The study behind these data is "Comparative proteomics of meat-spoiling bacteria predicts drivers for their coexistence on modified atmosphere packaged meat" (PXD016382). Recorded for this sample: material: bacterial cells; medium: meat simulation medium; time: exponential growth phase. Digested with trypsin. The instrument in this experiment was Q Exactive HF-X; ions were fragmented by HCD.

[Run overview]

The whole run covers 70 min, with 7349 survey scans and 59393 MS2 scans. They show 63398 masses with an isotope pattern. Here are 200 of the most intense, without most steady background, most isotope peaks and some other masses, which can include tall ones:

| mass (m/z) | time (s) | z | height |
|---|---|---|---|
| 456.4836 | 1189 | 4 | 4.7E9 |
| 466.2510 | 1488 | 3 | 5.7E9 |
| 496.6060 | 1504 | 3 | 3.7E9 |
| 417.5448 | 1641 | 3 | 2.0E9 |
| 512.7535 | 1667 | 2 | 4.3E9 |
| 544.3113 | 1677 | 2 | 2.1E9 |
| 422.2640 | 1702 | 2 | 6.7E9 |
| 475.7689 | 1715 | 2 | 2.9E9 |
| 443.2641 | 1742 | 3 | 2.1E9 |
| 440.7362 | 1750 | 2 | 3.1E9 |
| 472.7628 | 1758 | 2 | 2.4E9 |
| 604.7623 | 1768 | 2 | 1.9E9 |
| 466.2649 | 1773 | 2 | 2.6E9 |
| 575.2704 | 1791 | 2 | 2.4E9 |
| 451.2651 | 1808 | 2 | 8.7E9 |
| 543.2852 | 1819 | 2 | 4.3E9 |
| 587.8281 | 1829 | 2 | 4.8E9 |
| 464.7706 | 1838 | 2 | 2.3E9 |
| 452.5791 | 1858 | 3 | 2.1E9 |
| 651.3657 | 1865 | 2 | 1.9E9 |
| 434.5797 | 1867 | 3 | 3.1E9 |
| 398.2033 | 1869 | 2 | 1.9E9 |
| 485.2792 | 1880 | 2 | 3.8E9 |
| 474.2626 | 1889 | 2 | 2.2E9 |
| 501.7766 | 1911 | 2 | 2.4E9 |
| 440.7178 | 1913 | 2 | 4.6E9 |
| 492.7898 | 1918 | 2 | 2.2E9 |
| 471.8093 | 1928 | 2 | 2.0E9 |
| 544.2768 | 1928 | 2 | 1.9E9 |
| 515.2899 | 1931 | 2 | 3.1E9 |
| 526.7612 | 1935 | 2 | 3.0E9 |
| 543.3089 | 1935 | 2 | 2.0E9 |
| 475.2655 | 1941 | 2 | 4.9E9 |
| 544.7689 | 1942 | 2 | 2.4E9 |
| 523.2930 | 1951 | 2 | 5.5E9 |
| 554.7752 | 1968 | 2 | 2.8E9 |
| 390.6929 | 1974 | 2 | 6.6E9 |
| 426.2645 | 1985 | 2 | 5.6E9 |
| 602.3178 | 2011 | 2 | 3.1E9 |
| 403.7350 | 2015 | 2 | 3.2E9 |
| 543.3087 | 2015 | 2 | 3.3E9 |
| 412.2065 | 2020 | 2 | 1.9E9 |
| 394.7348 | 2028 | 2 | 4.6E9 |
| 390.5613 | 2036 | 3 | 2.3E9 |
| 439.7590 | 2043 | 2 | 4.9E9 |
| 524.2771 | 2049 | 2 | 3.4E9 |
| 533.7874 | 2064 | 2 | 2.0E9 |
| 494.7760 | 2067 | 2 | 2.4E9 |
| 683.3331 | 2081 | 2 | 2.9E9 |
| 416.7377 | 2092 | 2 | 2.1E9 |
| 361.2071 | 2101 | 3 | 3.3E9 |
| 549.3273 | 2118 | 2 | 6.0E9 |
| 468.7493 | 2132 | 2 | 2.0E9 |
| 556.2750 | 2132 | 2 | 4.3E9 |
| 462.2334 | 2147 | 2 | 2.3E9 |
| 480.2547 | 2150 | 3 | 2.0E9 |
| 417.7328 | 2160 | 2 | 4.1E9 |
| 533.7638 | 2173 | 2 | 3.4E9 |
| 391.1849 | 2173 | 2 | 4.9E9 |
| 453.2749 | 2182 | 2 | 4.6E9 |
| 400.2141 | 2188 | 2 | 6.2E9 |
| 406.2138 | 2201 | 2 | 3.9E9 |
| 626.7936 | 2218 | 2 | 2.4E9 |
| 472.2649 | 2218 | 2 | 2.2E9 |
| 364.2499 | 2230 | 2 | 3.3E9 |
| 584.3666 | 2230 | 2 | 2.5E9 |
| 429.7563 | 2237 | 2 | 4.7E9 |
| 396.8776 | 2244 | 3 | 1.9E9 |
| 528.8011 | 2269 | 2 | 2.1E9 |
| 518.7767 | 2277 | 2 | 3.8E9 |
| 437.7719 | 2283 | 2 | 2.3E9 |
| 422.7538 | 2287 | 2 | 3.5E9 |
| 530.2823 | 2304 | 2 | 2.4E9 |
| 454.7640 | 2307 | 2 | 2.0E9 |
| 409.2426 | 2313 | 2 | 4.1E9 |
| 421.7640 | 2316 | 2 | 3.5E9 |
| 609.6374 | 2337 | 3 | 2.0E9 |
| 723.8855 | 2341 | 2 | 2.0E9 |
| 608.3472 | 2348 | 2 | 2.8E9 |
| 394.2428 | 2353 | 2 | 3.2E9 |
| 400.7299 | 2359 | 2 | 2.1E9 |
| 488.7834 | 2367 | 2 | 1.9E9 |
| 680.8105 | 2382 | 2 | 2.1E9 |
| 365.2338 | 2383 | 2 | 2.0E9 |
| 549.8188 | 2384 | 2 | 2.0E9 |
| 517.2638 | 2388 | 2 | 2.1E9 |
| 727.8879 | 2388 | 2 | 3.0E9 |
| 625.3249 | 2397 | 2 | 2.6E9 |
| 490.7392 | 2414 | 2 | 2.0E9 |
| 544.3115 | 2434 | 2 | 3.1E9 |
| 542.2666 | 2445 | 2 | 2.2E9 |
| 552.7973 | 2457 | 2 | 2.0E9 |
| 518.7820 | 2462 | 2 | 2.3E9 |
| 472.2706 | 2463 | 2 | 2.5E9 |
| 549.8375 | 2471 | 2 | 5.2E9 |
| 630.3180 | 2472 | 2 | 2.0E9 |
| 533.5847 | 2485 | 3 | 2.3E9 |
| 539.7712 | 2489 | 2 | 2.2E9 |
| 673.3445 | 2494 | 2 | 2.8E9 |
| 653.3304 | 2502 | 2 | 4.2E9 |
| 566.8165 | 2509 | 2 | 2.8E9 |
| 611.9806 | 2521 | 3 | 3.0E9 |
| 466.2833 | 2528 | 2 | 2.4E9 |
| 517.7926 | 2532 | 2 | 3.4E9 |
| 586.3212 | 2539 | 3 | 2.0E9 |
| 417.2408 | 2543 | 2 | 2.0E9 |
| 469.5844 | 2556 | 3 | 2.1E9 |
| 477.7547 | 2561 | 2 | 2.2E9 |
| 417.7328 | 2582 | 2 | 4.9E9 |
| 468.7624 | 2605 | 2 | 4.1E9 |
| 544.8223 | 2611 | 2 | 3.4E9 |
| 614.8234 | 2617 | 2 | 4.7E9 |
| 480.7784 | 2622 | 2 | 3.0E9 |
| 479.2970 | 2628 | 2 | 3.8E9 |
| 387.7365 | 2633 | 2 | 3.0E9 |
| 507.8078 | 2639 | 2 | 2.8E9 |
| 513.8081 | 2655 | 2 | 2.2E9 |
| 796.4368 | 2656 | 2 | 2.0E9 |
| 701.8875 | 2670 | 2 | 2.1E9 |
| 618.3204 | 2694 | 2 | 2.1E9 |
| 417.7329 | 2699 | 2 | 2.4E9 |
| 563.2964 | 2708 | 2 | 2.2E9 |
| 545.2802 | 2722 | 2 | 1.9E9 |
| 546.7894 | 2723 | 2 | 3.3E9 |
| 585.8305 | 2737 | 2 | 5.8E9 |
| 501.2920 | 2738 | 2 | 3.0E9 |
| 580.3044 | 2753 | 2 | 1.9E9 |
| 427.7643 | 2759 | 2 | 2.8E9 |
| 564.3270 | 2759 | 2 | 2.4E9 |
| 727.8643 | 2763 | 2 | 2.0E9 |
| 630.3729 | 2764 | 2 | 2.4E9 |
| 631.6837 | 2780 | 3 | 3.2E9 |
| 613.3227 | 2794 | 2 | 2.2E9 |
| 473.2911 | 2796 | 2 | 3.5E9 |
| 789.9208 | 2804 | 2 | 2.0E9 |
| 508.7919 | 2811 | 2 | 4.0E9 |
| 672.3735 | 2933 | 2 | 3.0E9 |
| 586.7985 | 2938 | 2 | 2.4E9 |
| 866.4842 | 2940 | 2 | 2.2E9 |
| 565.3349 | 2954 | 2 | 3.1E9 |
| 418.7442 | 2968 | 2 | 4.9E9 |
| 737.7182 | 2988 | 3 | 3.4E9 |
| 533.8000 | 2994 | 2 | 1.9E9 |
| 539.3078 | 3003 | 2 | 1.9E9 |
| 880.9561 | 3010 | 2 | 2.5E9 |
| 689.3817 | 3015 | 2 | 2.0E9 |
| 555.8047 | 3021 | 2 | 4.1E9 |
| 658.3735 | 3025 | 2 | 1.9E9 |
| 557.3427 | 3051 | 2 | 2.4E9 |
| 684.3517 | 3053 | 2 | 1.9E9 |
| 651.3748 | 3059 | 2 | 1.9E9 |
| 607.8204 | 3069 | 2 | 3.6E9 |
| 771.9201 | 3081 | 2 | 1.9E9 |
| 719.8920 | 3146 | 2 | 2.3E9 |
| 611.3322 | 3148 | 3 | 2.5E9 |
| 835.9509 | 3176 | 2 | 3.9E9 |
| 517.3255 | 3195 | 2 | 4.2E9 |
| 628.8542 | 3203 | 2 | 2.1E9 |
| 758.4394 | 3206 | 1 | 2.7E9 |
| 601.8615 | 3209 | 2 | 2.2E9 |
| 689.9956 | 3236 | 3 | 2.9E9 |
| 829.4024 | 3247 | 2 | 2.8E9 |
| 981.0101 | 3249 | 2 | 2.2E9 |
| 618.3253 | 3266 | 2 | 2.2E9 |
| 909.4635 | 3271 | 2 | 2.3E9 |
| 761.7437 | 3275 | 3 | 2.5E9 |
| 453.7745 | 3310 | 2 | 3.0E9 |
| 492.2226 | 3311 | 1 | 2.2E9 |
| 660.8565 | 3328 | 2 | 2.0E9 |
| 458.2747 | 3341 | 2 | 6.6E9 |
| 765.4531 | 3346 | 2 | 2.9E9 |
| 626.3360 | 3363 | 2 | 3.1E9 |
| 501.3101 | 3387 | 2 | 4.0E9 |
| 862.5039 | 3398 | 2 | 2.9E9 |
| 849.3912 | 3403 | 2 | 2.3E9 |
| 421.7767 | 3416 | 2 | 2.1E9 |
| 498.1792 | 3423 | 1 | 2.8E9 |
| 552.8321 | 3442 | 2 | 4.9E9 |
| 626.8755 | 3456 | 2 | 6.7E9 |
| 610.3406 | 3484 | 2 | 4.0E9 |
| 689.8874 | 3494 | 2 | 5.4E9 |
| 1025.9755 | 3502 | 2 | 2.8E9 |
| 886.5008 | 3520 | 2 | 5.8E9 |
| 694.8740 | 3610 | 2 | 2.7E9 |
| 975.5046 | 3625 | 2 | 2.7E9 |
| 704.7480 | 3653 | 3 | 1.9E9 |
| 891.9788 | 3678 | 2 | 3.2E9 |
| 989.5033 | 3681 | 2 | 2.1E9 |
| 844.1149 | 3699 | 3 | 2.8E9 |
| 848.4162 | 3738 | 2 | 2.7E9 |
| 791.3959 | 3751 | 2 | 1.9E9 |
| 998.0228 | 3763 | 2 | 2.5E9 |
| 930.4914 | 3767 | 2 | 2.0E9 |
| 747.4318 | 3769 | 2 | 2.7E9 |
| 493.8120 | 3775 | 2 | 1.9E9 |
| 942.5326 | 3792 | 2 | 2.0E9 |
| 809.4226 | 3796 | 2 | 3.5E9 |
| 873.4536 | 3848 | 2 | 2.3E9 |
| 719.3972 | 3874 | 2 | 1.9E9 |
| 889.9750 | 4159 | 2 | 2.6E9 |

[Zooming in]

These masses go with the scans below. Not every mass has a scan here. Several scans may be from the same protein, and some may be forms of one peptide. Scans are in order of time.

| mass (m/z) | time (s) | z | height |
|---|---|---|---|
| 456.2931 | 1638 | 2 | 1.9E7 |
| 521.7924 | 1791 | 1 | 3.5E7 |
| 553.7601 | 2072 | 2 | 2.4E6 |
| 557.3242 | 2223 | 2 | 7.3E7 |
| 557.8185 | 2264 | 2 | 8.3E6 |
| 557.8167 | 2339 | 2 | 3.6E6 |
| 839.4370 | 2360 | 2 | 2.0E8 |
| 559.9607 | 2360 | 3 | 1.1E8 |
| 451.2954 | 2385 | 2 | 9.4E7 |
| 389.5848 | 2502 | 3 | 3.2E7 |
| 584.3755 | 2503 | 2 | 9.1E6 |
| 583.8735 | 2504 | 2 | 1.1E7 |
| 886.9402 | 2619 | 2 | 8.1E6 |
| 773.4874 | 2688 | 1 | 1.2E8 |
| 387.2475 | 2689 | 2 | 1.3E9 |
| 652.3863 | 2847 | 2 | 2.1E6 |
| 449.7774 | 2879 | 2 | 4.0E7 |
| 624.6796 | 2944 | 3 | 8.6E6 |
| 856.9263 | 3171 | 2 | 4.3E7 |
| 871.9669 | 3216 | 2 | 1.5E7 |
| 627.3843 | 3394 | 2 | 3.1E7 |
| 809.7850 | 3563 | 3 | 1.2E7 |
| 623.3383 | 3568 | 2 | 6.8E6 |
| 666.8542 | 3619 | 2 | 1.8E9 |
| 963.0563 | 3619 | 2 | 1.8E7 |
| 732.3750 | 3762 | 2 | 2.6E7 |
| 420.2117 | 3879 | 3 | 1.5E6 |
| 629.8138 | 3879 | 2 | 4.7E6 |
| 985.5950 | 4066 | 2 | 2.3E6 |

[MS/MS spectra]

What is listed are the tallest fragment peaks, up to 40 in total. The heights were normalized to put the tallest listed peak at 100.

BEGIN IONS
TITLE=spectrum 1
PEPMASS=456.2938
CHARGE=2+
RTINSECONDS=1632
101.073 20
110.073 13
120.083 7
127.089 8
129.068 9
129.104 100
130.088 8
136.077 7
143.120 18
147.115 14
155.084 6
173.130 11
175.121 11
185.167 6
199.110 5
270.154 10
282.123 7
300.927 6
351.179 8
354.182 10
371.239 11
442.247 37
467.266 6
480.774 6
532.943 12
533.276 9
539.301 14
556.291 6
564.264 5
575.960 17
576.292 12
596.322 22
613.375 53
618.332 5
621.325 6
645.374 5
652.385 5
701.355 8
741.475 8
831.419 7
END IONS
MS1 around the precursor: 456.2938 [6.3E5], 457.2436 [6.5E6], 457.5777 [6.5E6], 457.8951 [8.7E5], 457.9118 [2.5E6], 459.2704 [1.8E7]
Ranked matches:
  GLKPNAAIK	99%
Peak assignments: y1 = 147.12, y6 = 613.38, y7 = 741.48, y7²⁺ = 371.24, b7 = 652.39, y1-H2O = 129.10, y1-NH3 = 130.09, a2 = 143.12, internal-PNAA = 354.18, internal-PNAAI = 467.27

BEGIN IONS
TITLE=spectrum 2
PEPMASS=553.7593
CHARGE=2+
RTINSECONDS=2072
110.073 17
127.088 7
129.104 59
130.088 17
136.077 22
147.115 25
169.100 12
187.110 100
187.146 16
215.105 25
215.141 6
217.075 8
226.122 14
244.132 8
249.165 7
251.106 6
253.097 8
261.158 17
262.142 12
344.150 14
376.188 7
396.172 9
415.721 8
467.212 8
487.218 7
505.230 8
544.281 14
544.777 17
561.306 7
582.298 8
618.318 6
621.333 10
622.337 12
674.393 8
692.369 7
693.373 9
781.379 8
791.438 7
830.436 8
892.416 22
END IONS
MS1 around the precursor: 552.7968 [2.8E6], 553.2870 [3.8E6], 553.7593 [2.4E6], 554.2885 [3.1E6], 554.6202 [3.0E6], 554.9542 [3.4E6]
Ranked matches: no reliable match

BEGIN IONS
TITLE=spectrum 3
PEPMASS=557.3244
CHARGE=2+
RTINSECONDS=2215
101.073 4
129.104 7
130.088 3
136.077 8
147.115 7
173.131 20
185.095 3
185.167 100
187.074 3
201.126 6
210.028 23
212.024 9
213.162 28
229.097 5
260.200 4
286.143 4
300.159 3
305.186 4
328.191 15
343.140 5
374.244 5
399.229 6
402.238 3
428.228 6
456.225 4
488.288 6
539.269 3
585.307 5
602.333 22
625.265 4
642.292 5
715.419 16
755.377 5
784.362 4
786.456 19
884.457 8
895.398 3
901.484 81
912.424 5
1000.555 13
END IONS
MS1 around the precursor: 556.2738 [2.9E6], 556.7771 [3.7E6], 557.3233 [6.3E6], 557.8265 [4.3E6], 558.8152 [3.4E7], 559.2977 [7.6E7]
Ranked matches:
  IVDAINNNIK	99%
Peak assignments: y1 = 147.12, y2 = 260.20, y3 = 374.24, y4 = 488.29, y5 = 602.33, y6 = 715.42, y7 = 786.46, y8 = 901.48, y9 = 1000.56, b2 = 213.16, b3 = 328.19, b4 = 399.23, y1-H2O = 129.10, y1-NH3 = 130.09, y5-NH3 = 585.31, y8-NH3 = 884.46, a2 = 185.17, internal-DA = 187.07, internal-NN = 229.10, internal-VDA = 286.14, internal-DAI = 300.16, internal-NNN = 343.14, internal-INNN = 456.23

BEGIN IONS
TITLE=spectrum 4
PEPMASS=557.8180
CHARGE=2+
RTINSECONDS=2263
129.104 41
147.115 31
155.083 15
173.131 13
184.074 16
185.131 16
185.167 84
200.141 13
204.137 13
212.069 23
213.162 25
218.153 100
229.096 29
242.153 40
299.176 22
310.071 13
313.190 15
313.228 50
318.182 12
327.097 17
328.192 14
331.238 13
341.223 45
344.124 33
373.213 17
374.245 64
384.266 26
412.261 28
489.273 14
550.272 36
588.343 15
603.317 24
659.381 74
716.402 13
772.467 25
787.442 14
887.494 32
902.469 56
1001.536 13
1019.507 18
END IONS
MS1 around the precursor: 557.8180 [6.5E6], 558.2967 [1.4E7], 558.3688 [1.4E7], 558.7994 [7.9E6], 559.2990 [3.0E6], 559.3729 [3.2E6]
Against scan 3, the neutral mass is about 0.99 Da heavier. Recurring here: scan 3's b2, b3, y1 and y3. Shifted by that mass: that scan's y4 to 489.27, y5 to 603.32, y6 to 716.40, y7 to 787.44, y8 to 902.47.
Ranked matches:
  IVDAINN(deam)NIK	95%
Peak assignments: y1 = 147.12, y3 = 374.25, y4 = 489.27, y5 = 603.32, y6 = 716.40, y7 = 787.44, y8 = 902.47, y9 = 1001.54, b2 = 213.16, b3 = 328.19, y1-H2O = 129.10, a2 = 185.17, internal-AIN = 299.18, internal-NN(deam)N = 344.12

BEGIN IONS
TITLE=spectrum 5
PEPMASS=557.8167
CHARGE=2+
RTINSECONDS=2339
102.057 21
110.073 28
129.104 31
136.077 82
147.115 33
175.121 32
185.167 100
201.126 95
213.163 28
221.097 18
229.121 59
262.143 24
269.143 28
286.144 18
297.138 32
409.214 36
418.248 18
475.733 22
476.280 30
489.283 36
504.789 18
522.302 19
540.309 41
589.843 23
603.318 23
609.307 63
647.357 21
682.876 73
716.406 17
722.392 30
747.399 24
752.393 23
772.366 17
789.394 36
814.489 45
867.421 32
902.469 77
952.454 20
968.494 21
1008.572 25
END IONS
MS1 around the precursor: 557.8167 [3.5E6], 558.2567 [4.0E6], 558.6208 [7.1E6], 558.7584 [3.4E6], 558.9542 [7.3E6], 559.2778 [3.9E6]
Ranked matches:
  IVDAINN(deam)NIK	40%
  IVDAINNN(deam)IK	20%
  IVDAIN(deam)NNIK	15%
Too few site-determining ions to place the modification firmly.
Peak assignments for the leading candidate: y1 = 147.12, y5 = 603.32, y6 = 716.41, y8 = 902.47, b2 = 213.16, y1-H2O = 129.10, a2 = 185.17, internal-VDA = 286.14

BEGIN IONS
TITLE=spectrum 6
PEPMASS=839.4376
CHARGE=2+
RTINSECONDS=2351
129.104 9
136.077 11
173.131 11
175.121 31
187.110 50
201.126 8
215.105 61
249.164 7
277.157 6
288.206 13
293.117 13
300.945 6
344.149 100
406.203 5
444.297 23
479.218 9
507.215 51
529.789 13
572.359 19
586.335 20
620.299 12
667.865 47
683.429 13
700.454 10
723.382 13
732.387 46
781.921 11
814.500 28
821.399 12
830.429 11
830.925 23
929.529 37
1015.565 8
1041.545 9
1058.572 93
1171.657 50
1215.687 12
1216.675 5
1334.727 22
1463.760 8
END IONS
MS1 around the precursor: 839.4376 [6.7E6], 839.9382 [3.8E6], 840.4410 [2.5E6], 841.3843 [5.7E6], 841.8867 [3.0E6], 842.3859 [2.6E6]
Ranked matches:
  DVEYIEDNKQGVIR	99%
Peak assignments: y1 = 175.12, y2 = 288.21, y4 = 444.30, y5 = 572.36, y6 = 700.45, y7 = 814.50, y8 = 929.53, y9 = 1058.57, y9²⁺ = 529.79, y10 = 1171.66, y10²⁺ = 586.34, y11 = 1334.73, y11²⁺ = 667.87, y12 = 1463.76, y12²⁺ = 732.39, y13²⁺ = 781.92, b2 = 215.11, b3 = 344.15, b4 = 507.22, b5 = 620.30, y6-NH3 = 683.43, y9-NH3 = 1041.55, y12-H2O²⁺ = 723.38, a2 = 187.11, a4 = 479.22, prec-H2O²⁺ = 830.43, prec-NH3²⁺ = 830.93, internal-YI-CO = 249.16, internal-YI = 277.16, internal-EY = 293.12, internal-EYI = 406.20, imm Y = 136.08

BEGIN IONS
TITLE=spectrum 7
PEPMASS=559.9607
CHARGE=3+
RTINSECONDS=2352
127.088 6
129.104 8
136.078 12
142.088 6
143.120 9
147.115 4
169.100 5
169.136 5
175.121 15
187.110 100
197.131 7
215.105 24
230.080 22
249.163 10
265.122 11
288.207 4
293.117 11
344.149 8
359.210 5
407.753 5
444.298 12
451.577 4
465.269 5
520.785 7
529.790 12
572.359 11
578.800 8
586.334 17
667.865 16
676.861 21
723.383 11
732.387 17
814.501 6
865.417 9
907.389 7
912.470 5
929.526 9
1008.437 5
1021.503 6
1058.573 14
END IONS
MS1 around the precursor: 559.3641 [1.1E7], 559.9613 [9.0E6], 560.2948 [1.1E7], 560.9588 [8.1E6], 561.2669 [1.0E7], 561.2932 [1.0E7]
The same neutral mass as scan 6, in a different charge state and at about the same time. The peaks in common include that scan's y5, y7, y8, y9, y9²⁺, y10²⁺, y11²⁺ and y12²⁺.
Ranked matches:
  DVEYIEDNKQGVIR	99%
Peak assignments: y1 = 175.12, y2 = 288.21, y4 = 444.30, y5 = 572.36, y7 = 814.50, y7²⁺ = 407.75, y8 = 929.53, y8²⁺ = 465.27, y9 = 1058.57, y9²⁺ = 529.79, y10²⁺ = 586.33, y11²⁺ = 667.87, y12²⁺ = 732.39, b2 = 215.11, b3 = 344.15, y9-H2O²⁺ = 520.79, y12-H2O²⁺ = 723.38, a2 = 187.11, internal-DN = 230.08, internal-EY-CO = 265.12, internal-EY = 293.12, imm Y = 136.08

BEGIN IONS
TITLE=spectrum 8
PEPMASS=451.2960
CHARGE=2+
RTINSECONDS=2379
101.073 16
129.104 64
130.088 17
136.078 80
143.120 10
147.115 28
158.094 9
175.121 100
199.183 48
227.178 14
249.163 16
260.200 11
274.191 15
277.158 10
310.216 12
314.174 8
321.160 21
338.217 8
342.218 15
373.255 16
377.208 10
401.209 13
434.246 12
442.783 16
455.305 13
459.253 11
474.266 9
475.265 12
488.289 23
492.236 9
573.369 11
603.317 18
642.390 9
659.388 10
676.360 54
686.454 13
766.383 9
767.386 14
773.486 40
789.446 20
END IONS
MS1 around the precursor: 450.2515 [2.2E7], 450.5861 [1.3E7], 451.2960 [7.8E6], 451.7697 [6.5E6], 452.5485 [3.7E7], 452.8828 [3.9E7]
Ranked matches:
  KSIAEILK	99%
Peak assignments: y1 = 147.12, y2 = 260.20, y5 = 573.37, y6 = 686.45, y7 = 773.49, b6 = 642.39, y1-H2O = 129.10, y1-NH3 = 130.09, prec-NH3²⁺ = 442.78
Probable second peptide in the scan: KNVLQYDDVVR [z=3] - y1 = 175.12, y2 = 274.19, b3 = 342.22, b4 = 455.31, y4 = 488.29, y5 = 603.32, y6 = 766.38

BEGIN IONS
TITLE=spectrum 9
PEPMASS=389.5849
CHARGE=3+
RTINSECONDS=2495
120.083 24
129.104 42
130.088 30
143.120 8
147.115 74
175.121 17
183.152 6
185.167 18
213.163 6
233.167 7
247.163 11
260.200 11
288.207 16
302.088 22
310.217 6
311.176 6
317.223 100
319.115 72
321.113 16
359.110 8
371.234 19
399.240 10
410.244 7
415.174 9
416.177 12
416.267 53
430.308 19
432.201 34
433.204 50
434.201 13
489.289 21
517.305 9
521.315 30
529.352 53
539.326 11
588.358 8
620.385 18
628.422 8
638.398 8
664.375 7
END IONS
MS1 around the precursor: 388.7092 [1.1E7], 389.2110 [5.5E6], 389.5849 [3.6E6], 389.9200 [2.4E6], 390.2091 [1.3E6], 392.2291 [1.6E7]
Ranked matches:
  EAKPIVIQLR	99%
Peak assignments: y1 = 175.12, y2 = 288.21, y3 = 416.27, y4 = 529.35, y5 = 628.42, b5 = 539.33, b6 = 638.40, y3-NH3 = 399.24, b3-H2O = 311.18, b5-H2O = 521.32, b6-H2O = 620.39, internal-PIV = 310.22

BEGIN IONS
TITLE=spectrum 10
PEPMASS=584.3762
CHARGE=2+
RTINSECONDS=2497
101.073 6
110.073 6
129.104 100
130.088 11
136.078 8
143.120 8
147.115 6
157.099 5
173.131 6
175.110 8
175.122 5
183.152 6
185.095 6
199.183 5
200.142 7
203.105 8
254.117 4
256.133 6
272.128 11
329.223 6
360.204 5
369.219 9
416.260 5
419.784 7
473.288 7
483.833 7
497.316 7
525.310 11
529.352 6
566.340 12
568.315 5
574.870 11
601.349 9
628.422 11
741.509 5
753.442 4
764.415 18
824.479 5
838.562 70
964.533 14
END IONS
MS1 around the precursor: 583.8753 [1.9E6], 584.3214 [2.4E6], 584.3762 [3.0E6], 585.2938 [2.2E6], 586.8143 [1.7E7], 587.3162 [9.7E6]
Ranked matches:
  EAKPIVIQLR selected as M+1	99%
Peak assignments: y1 = 175.12, y4 = 529.35, y5 = 628.42, y6 = 741.51, y7 = 838.56, y7²⁺ = 419.78, y8²⁺ = 483.83, prec-H2O²⁺ = 574.87, imm Q = 101.07

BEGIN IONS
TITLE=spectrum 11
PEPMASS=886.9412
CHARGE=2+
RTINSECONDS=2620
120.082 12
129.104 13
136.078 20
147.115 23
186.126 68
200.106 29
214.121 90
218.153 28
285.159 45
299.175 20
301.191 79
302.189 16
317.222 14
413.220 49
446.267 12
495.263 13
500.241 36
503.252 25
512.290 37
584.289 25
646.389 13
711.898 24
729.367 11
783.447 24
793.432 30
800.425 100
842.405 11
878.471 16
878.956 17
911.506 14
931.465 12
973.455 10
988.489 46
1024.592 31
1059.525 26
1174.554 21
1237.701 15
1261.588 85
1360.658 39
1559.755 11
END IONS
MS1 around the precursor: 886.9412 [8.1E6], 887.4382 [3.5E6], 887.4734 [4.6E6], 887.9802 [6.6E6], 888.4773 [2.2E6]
Ranked matches:
  NVAQVSDAGMPSISDPGK	99%
Peak assignments: y1 = 147.12, y3 = 301.19, y5 = 503.25, y8 = 800.43, y9 = 931.47, y10 = 988.49, y11 = 1059.53, y12 = 1174.55, y13 = 1261.59, y14 = 1360.66, y16 = 1559.76, b2 = 214.12, b3 = 285.16, b4 = 413.22, b5 = 512.29, b9 = 842.41, b10 = 973.46, y1-H2O = 129.10, b5-NH3 = 495.26, a2 = 186.13, internal-AQ = 200.11, internal-VAQ = 299.18, internal-PSISD = 500.24

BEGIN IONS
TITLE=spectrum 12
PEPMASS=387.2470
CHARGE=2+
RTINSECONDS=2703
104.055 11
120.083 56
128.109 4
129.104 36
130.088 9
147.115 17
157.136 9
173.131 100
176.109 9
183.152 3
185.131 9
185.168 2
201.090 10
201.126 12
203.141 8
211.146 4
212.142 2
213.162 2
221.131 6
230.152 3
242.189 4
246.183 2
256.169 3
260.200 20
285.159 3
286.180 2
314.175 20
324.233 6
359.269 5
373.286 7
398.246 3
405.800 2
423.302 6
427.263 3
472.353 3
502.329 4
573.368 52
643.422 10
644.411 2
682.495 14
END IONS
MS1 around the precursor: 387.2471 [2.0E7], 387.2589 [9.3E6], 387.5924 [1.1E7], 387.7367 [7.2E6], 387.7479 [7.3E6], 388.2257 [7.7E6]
Compared with scan 8, this peptide measures about 128.10 Da lighter. Recurring here: that scan's y1, y2 and y5.
Ranked matches:
  SIAEILK	90%
Peak assignments: y1 = 147.12, y2 = 260.20, y3 = 373.29, y4 = 502.33, y5 = 573.37, b2 = 201.13, y1-H2O = 129.10, y1-NH3 = 130.09, y2-H2O = 242.19, a2 = 173.13, internal-IA-CO = 157.14, internal-IA = 185.13, internal-AE = 201.09, internal-IAE = 314.18, internal-IAEI = 427.26

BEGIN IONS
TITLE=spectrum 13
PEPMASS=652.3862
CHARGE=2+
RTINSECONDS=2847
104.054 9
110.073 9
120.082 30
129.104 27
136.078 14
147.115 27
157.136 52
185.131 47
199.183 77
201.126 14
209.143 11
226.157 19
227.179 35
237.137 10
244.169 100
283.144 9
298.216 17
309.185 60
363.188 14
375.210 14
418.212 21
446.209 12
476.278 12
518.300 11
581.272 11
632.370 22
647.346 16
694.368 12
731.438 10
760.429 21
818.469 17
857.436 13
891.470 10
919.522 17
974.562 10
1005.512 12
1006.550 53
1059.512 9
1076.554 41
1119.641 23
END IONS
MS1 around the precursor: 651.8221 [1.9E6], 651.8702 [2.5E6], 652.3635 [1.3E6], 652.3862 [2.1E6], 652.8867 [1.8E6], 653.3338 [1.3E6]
Ranked matches:
  AIISTSVGVITDK	99%
Peak assignments: y1 = 147.12, y3 = 363.19, y4 = 476.28, y6 = 632.37, y7 = 731.44, y8 = 818.47, y9 = 919.52, y10 = 1006.55, y11 = 1119.64, b2 = 185.13, b3 = 298.22, y1-H2O = 129.10, a2 = 157.14

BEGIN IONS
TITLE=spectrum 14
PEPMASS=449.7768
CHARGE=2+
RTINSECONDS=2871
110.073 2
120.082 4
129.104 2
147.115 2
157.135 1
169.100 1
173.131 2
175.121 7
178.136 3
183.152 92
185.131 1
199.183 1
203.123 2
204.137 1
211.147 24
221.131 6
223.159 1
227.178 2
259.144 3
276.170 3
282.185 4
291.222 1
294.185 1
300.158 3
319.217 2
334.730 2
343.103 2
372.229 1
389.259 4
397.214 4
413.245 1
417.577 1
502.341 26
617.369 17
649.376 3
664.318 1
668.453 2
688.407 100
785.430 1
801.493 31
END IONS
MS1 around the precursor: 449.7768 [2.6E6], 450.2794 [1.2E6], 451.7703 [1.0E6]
Ranked matches:
  PIADLLTR	99%
Peak assignments: y1 = 175.12, y2 = 276.17, y3 = 389.26, y4 = 502.34, y5 = 617.37, y6 = 688.41, y7 = 801.49, b2 = 211.15, b3 = 282.19, b4 = 397.21, y2-NH3 = 259.14, y3-NH3 = 372.23, a2 = 183.15, internal-IA-CO = 157.14, internal-IA = 185.13, internal-LL-CO = 199.18, internal-LL = 227.18, internal-IAD = 300.16, internal-IADL = 413.25

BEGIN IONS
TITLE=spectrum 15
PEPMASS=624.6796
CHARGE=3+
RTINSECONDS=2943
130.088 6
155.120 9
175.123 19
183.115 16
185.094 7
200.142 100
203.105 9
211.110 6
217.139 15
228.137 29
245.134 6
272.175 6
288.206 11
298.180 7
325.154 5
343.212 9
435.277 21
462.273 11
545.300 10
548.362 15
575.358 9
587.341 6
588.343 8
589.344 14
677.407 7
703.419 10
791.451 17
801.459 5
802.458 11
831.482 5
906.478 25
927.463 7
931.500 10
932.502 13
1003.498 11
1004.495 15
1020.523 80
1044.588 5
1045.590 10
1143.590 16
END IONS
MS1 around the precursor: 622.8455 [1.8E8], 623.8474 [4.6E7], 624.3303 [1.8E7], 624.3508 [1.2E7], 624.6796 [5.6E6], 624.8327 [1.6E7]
Ranked matches:
  KNNEQLAELQQLSSIR selected as M+1	90%
Peak assignments: y1 = 175.12, y2 = 288.21, y4 = 462.27, y5 = 575.36, y6 = 703.42, y7 = 831.48, b8 = 927.46

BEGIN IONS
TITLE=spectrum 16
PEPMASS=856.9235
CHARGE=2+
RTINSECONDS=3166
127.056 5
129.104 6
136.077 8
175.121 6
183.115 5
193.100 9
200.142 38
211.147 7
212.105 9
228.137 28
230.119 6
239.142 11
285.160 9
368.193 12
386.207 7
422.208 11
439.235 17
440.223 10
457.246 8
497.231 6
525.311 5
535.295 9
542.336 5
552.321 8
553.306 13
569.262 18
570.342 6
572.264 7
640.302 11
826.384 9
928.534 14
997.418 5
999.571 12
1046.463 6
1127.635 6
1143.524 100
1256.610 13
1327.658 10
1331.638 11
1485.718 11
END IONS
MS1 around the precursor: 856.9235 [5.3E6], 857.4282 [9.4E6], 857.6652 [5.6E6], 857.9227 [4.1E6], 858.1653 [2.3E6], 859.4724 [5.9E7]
Ranked matches:
  NLGTALPGYWAGSYDK	90%
Peak assignments: y5 = 569.26, y6 = 640.30, y7 = 826.38, y9 = 1046.46, y10 = 1143.52, y10²⁺ = 572.26, y11 = 1256.61, y12 = 1327.66, y14 = 1485.72, b2 = 228.14, b3 = 285.16, b4 = 386.21, b5 = 457.25, y1-H2O = 129.10, b4-H2O = 368.19, b5-H2O = 439.24, b5-NH3 = 440.22, b6-H2O = 552.32, b6-NH3 = 553.31, a2 = 200.14, internal-LP = 211.15, imm Y = 136.08

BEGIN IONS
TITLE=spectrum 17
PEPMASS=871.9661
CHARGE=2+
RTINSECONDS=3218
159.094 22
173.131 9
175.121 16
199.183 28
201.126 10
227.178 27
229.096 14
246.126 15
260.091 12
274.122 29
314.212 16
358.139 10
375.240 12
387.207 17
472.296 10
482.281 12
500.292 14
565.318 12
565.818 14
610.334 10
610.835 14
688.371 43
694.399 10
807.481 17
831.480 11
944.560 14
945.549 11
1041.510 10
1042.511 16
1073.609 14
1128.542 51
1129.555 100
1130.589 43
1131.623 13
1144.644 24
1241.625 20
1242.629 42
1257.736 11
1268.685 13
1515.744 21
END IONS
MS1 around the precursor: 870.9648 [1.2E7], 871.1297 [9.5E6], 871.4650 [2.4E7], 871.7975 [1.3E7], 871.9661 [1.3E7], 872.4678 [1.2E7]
Ranked matches:
  NNEQLAELQQLSSIR	99%
Peak assignments: y1 = 175.12, y3 = 375.24, y7 = 831.48, y8 = 944.56, y9 = 1073.61, y10 = 1144.64, y11 = 1257.74, b2 = 229.10, b3 = 358.14

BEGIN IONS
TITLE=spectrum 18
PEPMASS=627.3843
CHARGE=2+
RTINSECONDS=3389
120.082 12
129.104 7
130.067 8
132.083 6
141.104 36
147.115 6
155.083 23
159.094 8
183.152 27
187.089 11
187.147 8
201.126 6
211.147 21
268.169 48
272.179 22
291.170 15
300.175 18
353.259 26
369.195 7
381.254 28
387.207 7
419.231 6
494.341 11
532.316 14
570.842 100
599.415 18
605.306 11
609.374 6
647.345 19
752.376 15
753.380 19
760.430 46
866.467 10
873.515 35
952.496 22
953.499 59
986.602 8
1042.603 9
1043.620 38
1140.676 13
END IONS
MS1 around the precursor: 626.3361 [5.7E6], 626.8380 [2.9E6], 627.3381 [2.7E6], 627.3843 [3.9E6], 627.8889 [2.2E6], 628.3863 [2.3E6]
Ranked matches:
  IPGLILDLQSGK	99%
Peak assignments: y1 = 147.12, y3 = 291.17, y4 = 419.23, y5 = 532.32, y6 = 647.35, y7 = 760.43, y8 = 873.52, y9 = 986.60, y10 = 1043.62, y11 = 1140.68, y11²⁺ = 570.84, b2 = 211.15, b3 = 268.17, b4 = 381.25, b5 = 494.34, y1-H2O = 129.10, a2 = 183.15, a4 = 353.26, internal-PG = 155.08
Probable second peptide in the scan: LWSLFNTTNR [z=2] - b2 = 300.18, b3 = 387.21, y5 = 605.31, y6 = 752.38, y8 = 952.50

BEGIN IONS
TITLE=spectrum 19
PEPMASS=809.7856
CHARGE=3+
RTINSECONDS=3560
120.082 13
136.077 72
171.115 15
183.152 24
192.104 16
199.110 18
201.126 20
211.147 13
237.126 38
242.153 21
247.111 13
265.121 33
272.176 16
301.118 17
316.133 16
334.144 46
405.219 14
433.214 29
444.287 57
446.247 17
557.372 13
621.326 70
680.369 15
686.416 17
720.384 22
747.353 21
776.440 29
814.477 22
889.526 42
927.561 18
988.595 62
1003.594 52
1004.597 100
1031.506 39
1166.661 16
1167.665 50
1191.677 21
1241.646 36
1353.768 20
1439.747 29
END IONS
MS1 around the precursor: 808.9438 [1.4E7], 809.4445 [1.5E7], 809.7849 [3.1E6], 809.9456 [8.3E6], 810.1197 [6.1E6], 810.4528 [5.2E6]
Ranked matches:
  KQTGTLFLVPTPIGNLQDMTPR	90%
Peak assignments: y2 = 272.18, y6 = 747.35, y9 = 1031.51, y11 = 1241.65, y11²⁺ = 621.33, y13 = 1439.75, y13²⁺ = 720.38, b7 = 776.44, b8 = 889.53, b9 = 988.60, imm F = 120.08

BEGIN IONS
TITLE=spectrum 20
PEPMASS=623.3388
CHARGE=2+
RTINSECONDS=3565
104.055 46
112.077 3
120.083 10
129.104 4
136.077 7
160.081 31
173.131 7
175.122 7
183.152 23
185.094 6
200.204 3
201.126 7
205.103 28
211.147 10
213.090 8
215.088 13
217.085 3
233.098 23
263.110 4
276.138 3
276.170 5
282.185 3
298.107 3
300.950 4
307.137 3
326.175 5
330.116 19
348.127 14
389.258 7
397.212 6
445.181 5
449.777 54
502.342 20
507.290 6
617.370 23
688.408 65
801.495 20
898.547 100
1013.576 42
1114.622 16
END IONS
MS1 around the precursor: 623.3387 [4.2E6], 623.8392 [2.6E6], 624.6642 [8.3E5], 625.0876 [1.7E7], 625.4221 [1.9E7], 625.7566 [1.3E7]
Against scan 14, this peptide measures about 347.12 Da heavier. The peaks in common include that scan's y1, y2, y3, y4, y5, y6 and y7.
Ranked matches:
  MTDPIADLLTR	99%
Peak assignments: y1 = 175.12, y2 = 276.17, y3 = 389.26, y4 = 502.34, y5 = 617.37, y6 = 688.41, y7 = 801.50, y8 = 898.55, y8²⁺ = 449.78, y9 = 1013.58, y9²⁺ = 507.29, y10 = 1114.62, b2 = 233.10, b3 = 348.13, b4 = 445.18, b2-H2O = 215.09, b3-H2O = 330.12, a2 = 205.10, internal-PI-CO = 183.15, internal-DP-CO = 185.09, internal-PI = 211.15, internal-DP = 213.09, internal-TD = 217.09, internal-PIA = 282.19, internal-DPI = 326.18, internal-DPIA = 397.21, imm M = 104.06

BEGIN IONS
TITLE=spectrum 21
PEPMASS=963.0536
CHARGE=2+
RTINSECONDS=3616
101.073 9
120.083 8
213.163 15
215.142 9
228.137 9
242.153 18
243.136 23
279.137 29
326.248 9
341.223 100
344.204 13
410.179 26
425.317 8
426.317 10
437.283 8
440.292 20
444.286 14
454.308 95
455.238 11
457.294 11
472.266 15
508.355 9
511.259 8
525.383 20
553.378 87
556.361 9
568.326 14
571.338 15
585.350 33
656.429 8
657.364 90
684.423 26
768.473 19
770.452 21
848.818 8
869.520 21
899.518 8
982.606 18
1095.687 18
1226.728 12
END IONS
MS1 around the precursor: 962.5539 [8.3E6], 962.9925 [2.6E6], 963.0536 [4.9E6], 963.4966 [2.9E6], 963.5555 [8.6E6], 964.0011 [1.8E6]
Ranked matches:
  IEITNQMLIVIPQGLDK	45%
  IEITNQMLIVIPQGIDK	45%
Mass alone cannot separate the I and L versions.
Peak assignments for the leading candidate: y6 = 657.36, y7 = 770.45, y8 = 869.52, y9 = 982.61, y10 = 1095.69, y11 = 1226.73, b2 = 243.14, a2 = 215.14, internal-LIV = 326.25, internal-PQGLD = 511.26, imm Q = 101.07

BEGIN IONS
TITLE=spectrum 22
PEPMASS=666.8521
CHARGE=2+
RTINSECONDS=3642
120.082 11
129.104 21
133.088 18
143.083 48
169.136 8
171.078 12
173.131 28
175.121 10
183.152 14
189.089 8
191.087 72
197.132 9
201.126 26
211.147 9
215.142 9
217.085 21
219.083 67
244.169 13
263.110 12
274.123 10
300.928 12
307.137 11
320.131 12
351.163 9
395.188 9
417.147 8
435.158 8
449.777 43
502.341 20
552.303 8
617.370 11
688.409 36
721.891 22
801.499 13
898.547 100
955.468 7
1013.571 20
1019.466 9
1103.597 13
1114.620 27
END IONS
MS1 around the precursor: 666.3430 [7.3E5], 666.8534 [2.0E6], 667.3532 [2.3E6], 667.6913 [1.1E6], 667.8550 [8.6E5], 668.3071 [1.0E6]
Relative to scan 20, this peptide measures about 87.03 Da heavier. Recurring here: that scan's y4, y5, y6, y7, y8, y8²⁺, y9 and y10. Shifted by that mass: that scan's b2 to 320.13 (b3 here), b3 to 435.16 (b4 here).
Ranked matches:
  SMTDPIADLLTR	99%
Peak assignments: y1 = 175.12, y4 = 502.34, y5 = 617.37, y6 = 688.41, y7 = 801.50, y8 = 898.55, y8²⁺ = 449.78, y9 = 1013.57, y10 = 1114.62, b2 = 219.08, b3 = 320.13, b4 = 435.16, b4-H2O = 417.15, a2 = 191.09, internal-PI-CO = 183.15, internal-TD-CO = 189.09, internal-LT-H2O = 197.13, internal-PI = 211.15, internal-LT = 215.14, internal-TD = 217.09

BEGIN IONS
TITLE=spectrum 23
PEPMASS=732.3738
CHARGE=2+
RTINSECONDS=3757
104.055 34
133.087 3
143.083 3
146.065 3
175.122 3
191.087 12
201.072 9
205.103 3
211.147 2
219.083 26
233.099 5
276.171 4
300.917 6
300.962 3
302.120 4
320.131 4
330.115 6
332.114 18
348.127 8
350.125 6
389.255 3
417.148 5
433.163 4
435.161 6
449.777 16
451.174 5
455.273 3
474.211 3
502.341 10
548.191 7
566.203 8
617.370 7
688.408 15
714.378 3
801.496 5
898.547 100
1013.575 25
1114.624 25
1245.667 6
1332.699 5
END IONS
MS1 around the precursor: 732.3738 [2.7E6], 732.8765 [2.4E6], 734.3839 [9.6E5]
Compared with scan 22, this peptide measures about 131.04 Da heavier. The peaks in common include that scan's y4, y5, y6, y7, y8, y8²⁺, y9 and y10. Moved by the same mass: scan 22's b2 to 350.13 (b3 here), b3 to 451.17 (b4 here), b4 to 566.20 (b5 here).
Ranked matches:
  MSMTDPIADLLTR	99%
Peak assignments: y1 = 175.12, y2 = 276.17, y3 = 389.26, y4 = 502.34, y5 = 617.37, y6 = 688.41, y7 = 801.50, y8 = 898.55, y8²⁺ = 449.78, y9 = 1013.58, y10 = 1114.62, y11 = 1245.67, y12 = 1332.70, b2 = 219.08, b3 = 350.13, b4 = 451.17, b5 = 566.20, b2-H2O = 201.07, b3-H2O = 332.11, b4-H2O = 433.16, b5-H2O = 548.19, a2 = 191.09, internal-MT-CO = 205.10, internal-PI = 211.15, internal-MT = 233.10, internal-SMT-H2O = 302.12, internal-SMT = 320.13, internal-MTD-H2O = 330.12, internal-MTD = 348.13, internal-SMTD = 435.16, imm M = 104.06

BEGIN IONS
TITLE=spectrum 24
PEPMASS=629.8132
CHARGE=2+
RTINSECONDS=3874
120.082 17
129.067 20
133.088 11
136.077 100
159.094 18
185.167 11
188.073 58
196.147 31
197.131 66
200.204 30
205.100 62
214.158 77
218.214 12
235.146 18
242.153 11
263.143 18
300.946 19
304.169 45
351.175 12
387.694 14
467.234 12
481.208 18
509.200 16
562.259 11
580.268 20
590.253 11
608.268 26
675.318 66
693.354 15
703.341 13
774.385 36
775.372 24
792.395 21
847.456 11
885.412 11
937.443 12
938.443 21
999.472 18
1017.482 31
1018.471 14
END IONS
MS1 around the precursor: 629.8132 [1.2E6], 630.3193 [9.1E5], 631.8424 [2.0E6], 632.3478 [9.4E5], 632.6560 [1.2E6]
Ranked matches:
  QIGGEVLAYVW with an aluminium ion in place of three protons (+23.958 Da); the site is not settled	90%
Peak assignments: y1 = 205.10, y2 = 304.17, y3 = 467.23, y9 = 1017.48, b2 = 242.15, b5 = 509.20, b6 = 608.27, b8 = 792.40, y7-H2O = 885.41, y9-H2O = 999.47, b6-H2O = 590.25, b7-H2O = 703.34, b8-H2O = 774.39, b8-NH3 = 775.37, b9-H2O = 937.44, a2 = 214.16, a5 = 481.21, internal-YV-CO = 235.15, internal-YV = 263.14, imm Y = 136.08, imm W = 159.09

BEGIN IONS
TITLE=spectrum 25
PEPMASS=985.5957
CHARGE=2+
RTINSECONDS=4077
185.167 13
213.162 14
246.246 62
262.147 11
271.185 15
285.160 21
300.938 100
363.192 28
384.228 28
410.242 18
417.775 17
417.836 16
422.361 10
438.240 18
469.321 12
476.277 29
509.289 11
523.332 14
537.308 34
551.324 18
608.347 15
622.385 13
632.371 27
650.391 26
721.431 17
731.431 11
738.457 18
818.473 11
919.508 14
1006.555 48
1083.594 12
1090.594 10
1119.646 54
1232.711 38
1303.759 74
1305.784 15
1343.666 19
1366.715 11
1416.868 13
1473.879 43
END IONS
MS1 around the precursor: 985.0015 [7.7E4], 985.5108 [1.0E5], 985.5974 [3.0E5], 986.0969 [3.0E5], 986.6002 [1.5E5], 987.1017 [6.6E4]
Against scan 13, the neutral mass is about 666.42 Da heavier. Recurring here: scan 13's y3, y4, y6, y7, y8, y9, y10 and y11.
Ranked matches:
  VLNGLGIAIISTSVGVITDK	99%
Peak assignments: y2 = 262.15, y3 = 363.19, y4 = 476.28, y6 = 632.37, y7 = 731.43, y8 = 818.47, y9 = 919.51, y10 = 1006.56, y11 = 1119.65, y12 = 1232.71, y13 = 1303.76, y14 = 1416.87, y15 = 1473.88, b2 = 213.16, b4 = 384.23, b8 = 738.46, y11-H2O²⁺ = 551.32, y12-NH3²⁺ = 608.35, b6-NH3 = 537.31, b7-NH3 = 650.39, b8-NH3 = 721.43, a2 = 185.17, internal-LNG = 285.16

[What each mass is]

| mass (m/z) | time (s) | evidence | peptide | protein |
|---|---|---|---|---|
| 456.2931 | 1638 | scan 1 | GLKPNAAIK | rsmI |
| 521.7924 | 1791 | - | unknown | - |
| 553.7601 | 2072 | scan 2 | unknown | - |
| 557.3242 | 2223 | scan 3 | IVDAINNNIK | Bacterial Pleckstrin homology domain-containing protein (A0A9Q3XTC5) |
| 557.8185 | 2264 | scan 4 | IVDAINN(deam)NIK | Bacterial Pleckstrin homology domain-containing protein (A0A9Q3XTC5) |
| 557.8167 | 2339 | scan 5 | IVDAINN(deam)NIK (only a guess) | Bacterial Pleckstrin homology domain-containing protein (A0A9Q3XTC5), if the peptide is right |
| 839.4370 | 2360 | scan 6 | DVEYIEDNKQGVIR | rpsH |
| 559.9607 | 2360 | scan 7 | DVEYIEDNKQGVIR | rpsH |
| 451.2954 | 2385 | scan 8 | KSIAEILK | rpsH |
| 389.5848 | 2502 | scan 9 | EAKPIVIQLR | Bacterial Pleckstrin homology domain-containing protein (A0A9Q3XTC5) |
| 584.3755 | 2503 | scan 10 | EAKPIVIQLR selected as M+1 | Bacterial Pleckstrin homology domain-containing protein (A0A9Q3XTC5) |
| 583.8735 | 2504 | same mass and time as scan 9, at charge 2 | EAKPIVIQLR | Bacterial Pleckstrin homology domain-containing protein (A0A9Q3XTC5) |
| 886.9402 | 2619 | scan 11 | NVAQVSDAGMPSISDPGK | rsmI |
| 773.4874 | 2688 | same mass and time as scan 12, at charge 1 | SIAEILK | rpsH |
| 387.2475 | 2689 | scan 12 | SIAEILK | rpsH |
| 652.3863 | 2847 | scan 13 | AIISTSVGVITDK | rpsH |
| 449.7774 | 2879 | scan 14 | PIADLLTR | rpsH |
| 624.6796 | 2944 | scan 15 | KNNEQLAELQQLSSIR selected as M+1 | rsmI |
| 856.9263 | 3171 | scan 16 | NLGTALPGYWAGSYDK | Bacterial Pleckstrin homology domain-containing protein (A0A9Q3XTC5) |
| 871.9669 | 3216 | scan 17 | NNEQLAELQQLSSIR | rsmI |
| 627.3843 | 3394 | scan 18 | IPGLILDLQSGK | rsmI |
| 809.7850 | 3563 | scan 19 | KQTGTLFLVPTPIGNLQDMTPR | rsmI |
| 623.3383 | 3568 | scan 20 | MTDPIADLLTR | rpsH |
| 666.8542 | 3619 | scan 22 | SMTDPIADLLTR | rpsH |
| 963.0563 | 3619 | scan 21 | IEITNQMLIVIPQGLDK (I or L uncertain) | Bacterial Pleckstrin homology domain-containing protein (A0A9Q3XTC5) |
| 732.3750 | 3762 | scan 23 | MSMTDPIADLLTR | rpsH |
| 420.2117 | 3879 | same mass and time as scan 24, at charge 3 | QIGGEVLAYVW + an aluminium ion in place of three protons (+23.958 Da) (site open) | rpsH |
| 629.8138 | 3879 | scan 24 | QIGGEVLAYVW plus an aluminium ion in place of three protons (+23.958 Da), site not determined | rpsH |
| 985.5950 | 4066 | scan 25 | VLNGLGIAIISTSVGVITDK | rpsH |

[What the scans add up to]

- Scans 1, 11, 15, 17, 18 and 19: 6 peptides of Ribosomal RNA small subunit methyltransferase I (rsmI, A0A9Q3XS98). These scans cover residues 10-31, 75-104, 149-164 and 262-270 of its 291 residues.
- Scans 3, 4, 9, 10, 16 and 21: 4 peptides of Bacterial Pleckstrin homology domain-containing protein (KIJ12_07430, A0A9Q3XTC5). These scans cover residues 5-21, 54-69, 81-90 and 107-116 of its 116 residues. Scan 5 may belong here too.
- Scans 6, 7, 8, 12, 13, 14, 20, 22, 23, 24 and 25: 10 peptides of Small ribosomal subunit protein uS8 (rpsH, A0A9Q3SWF9). These scans cover residues 1-13, 34-41, 48-61, 97-116 and 122-132 of its 132 residues.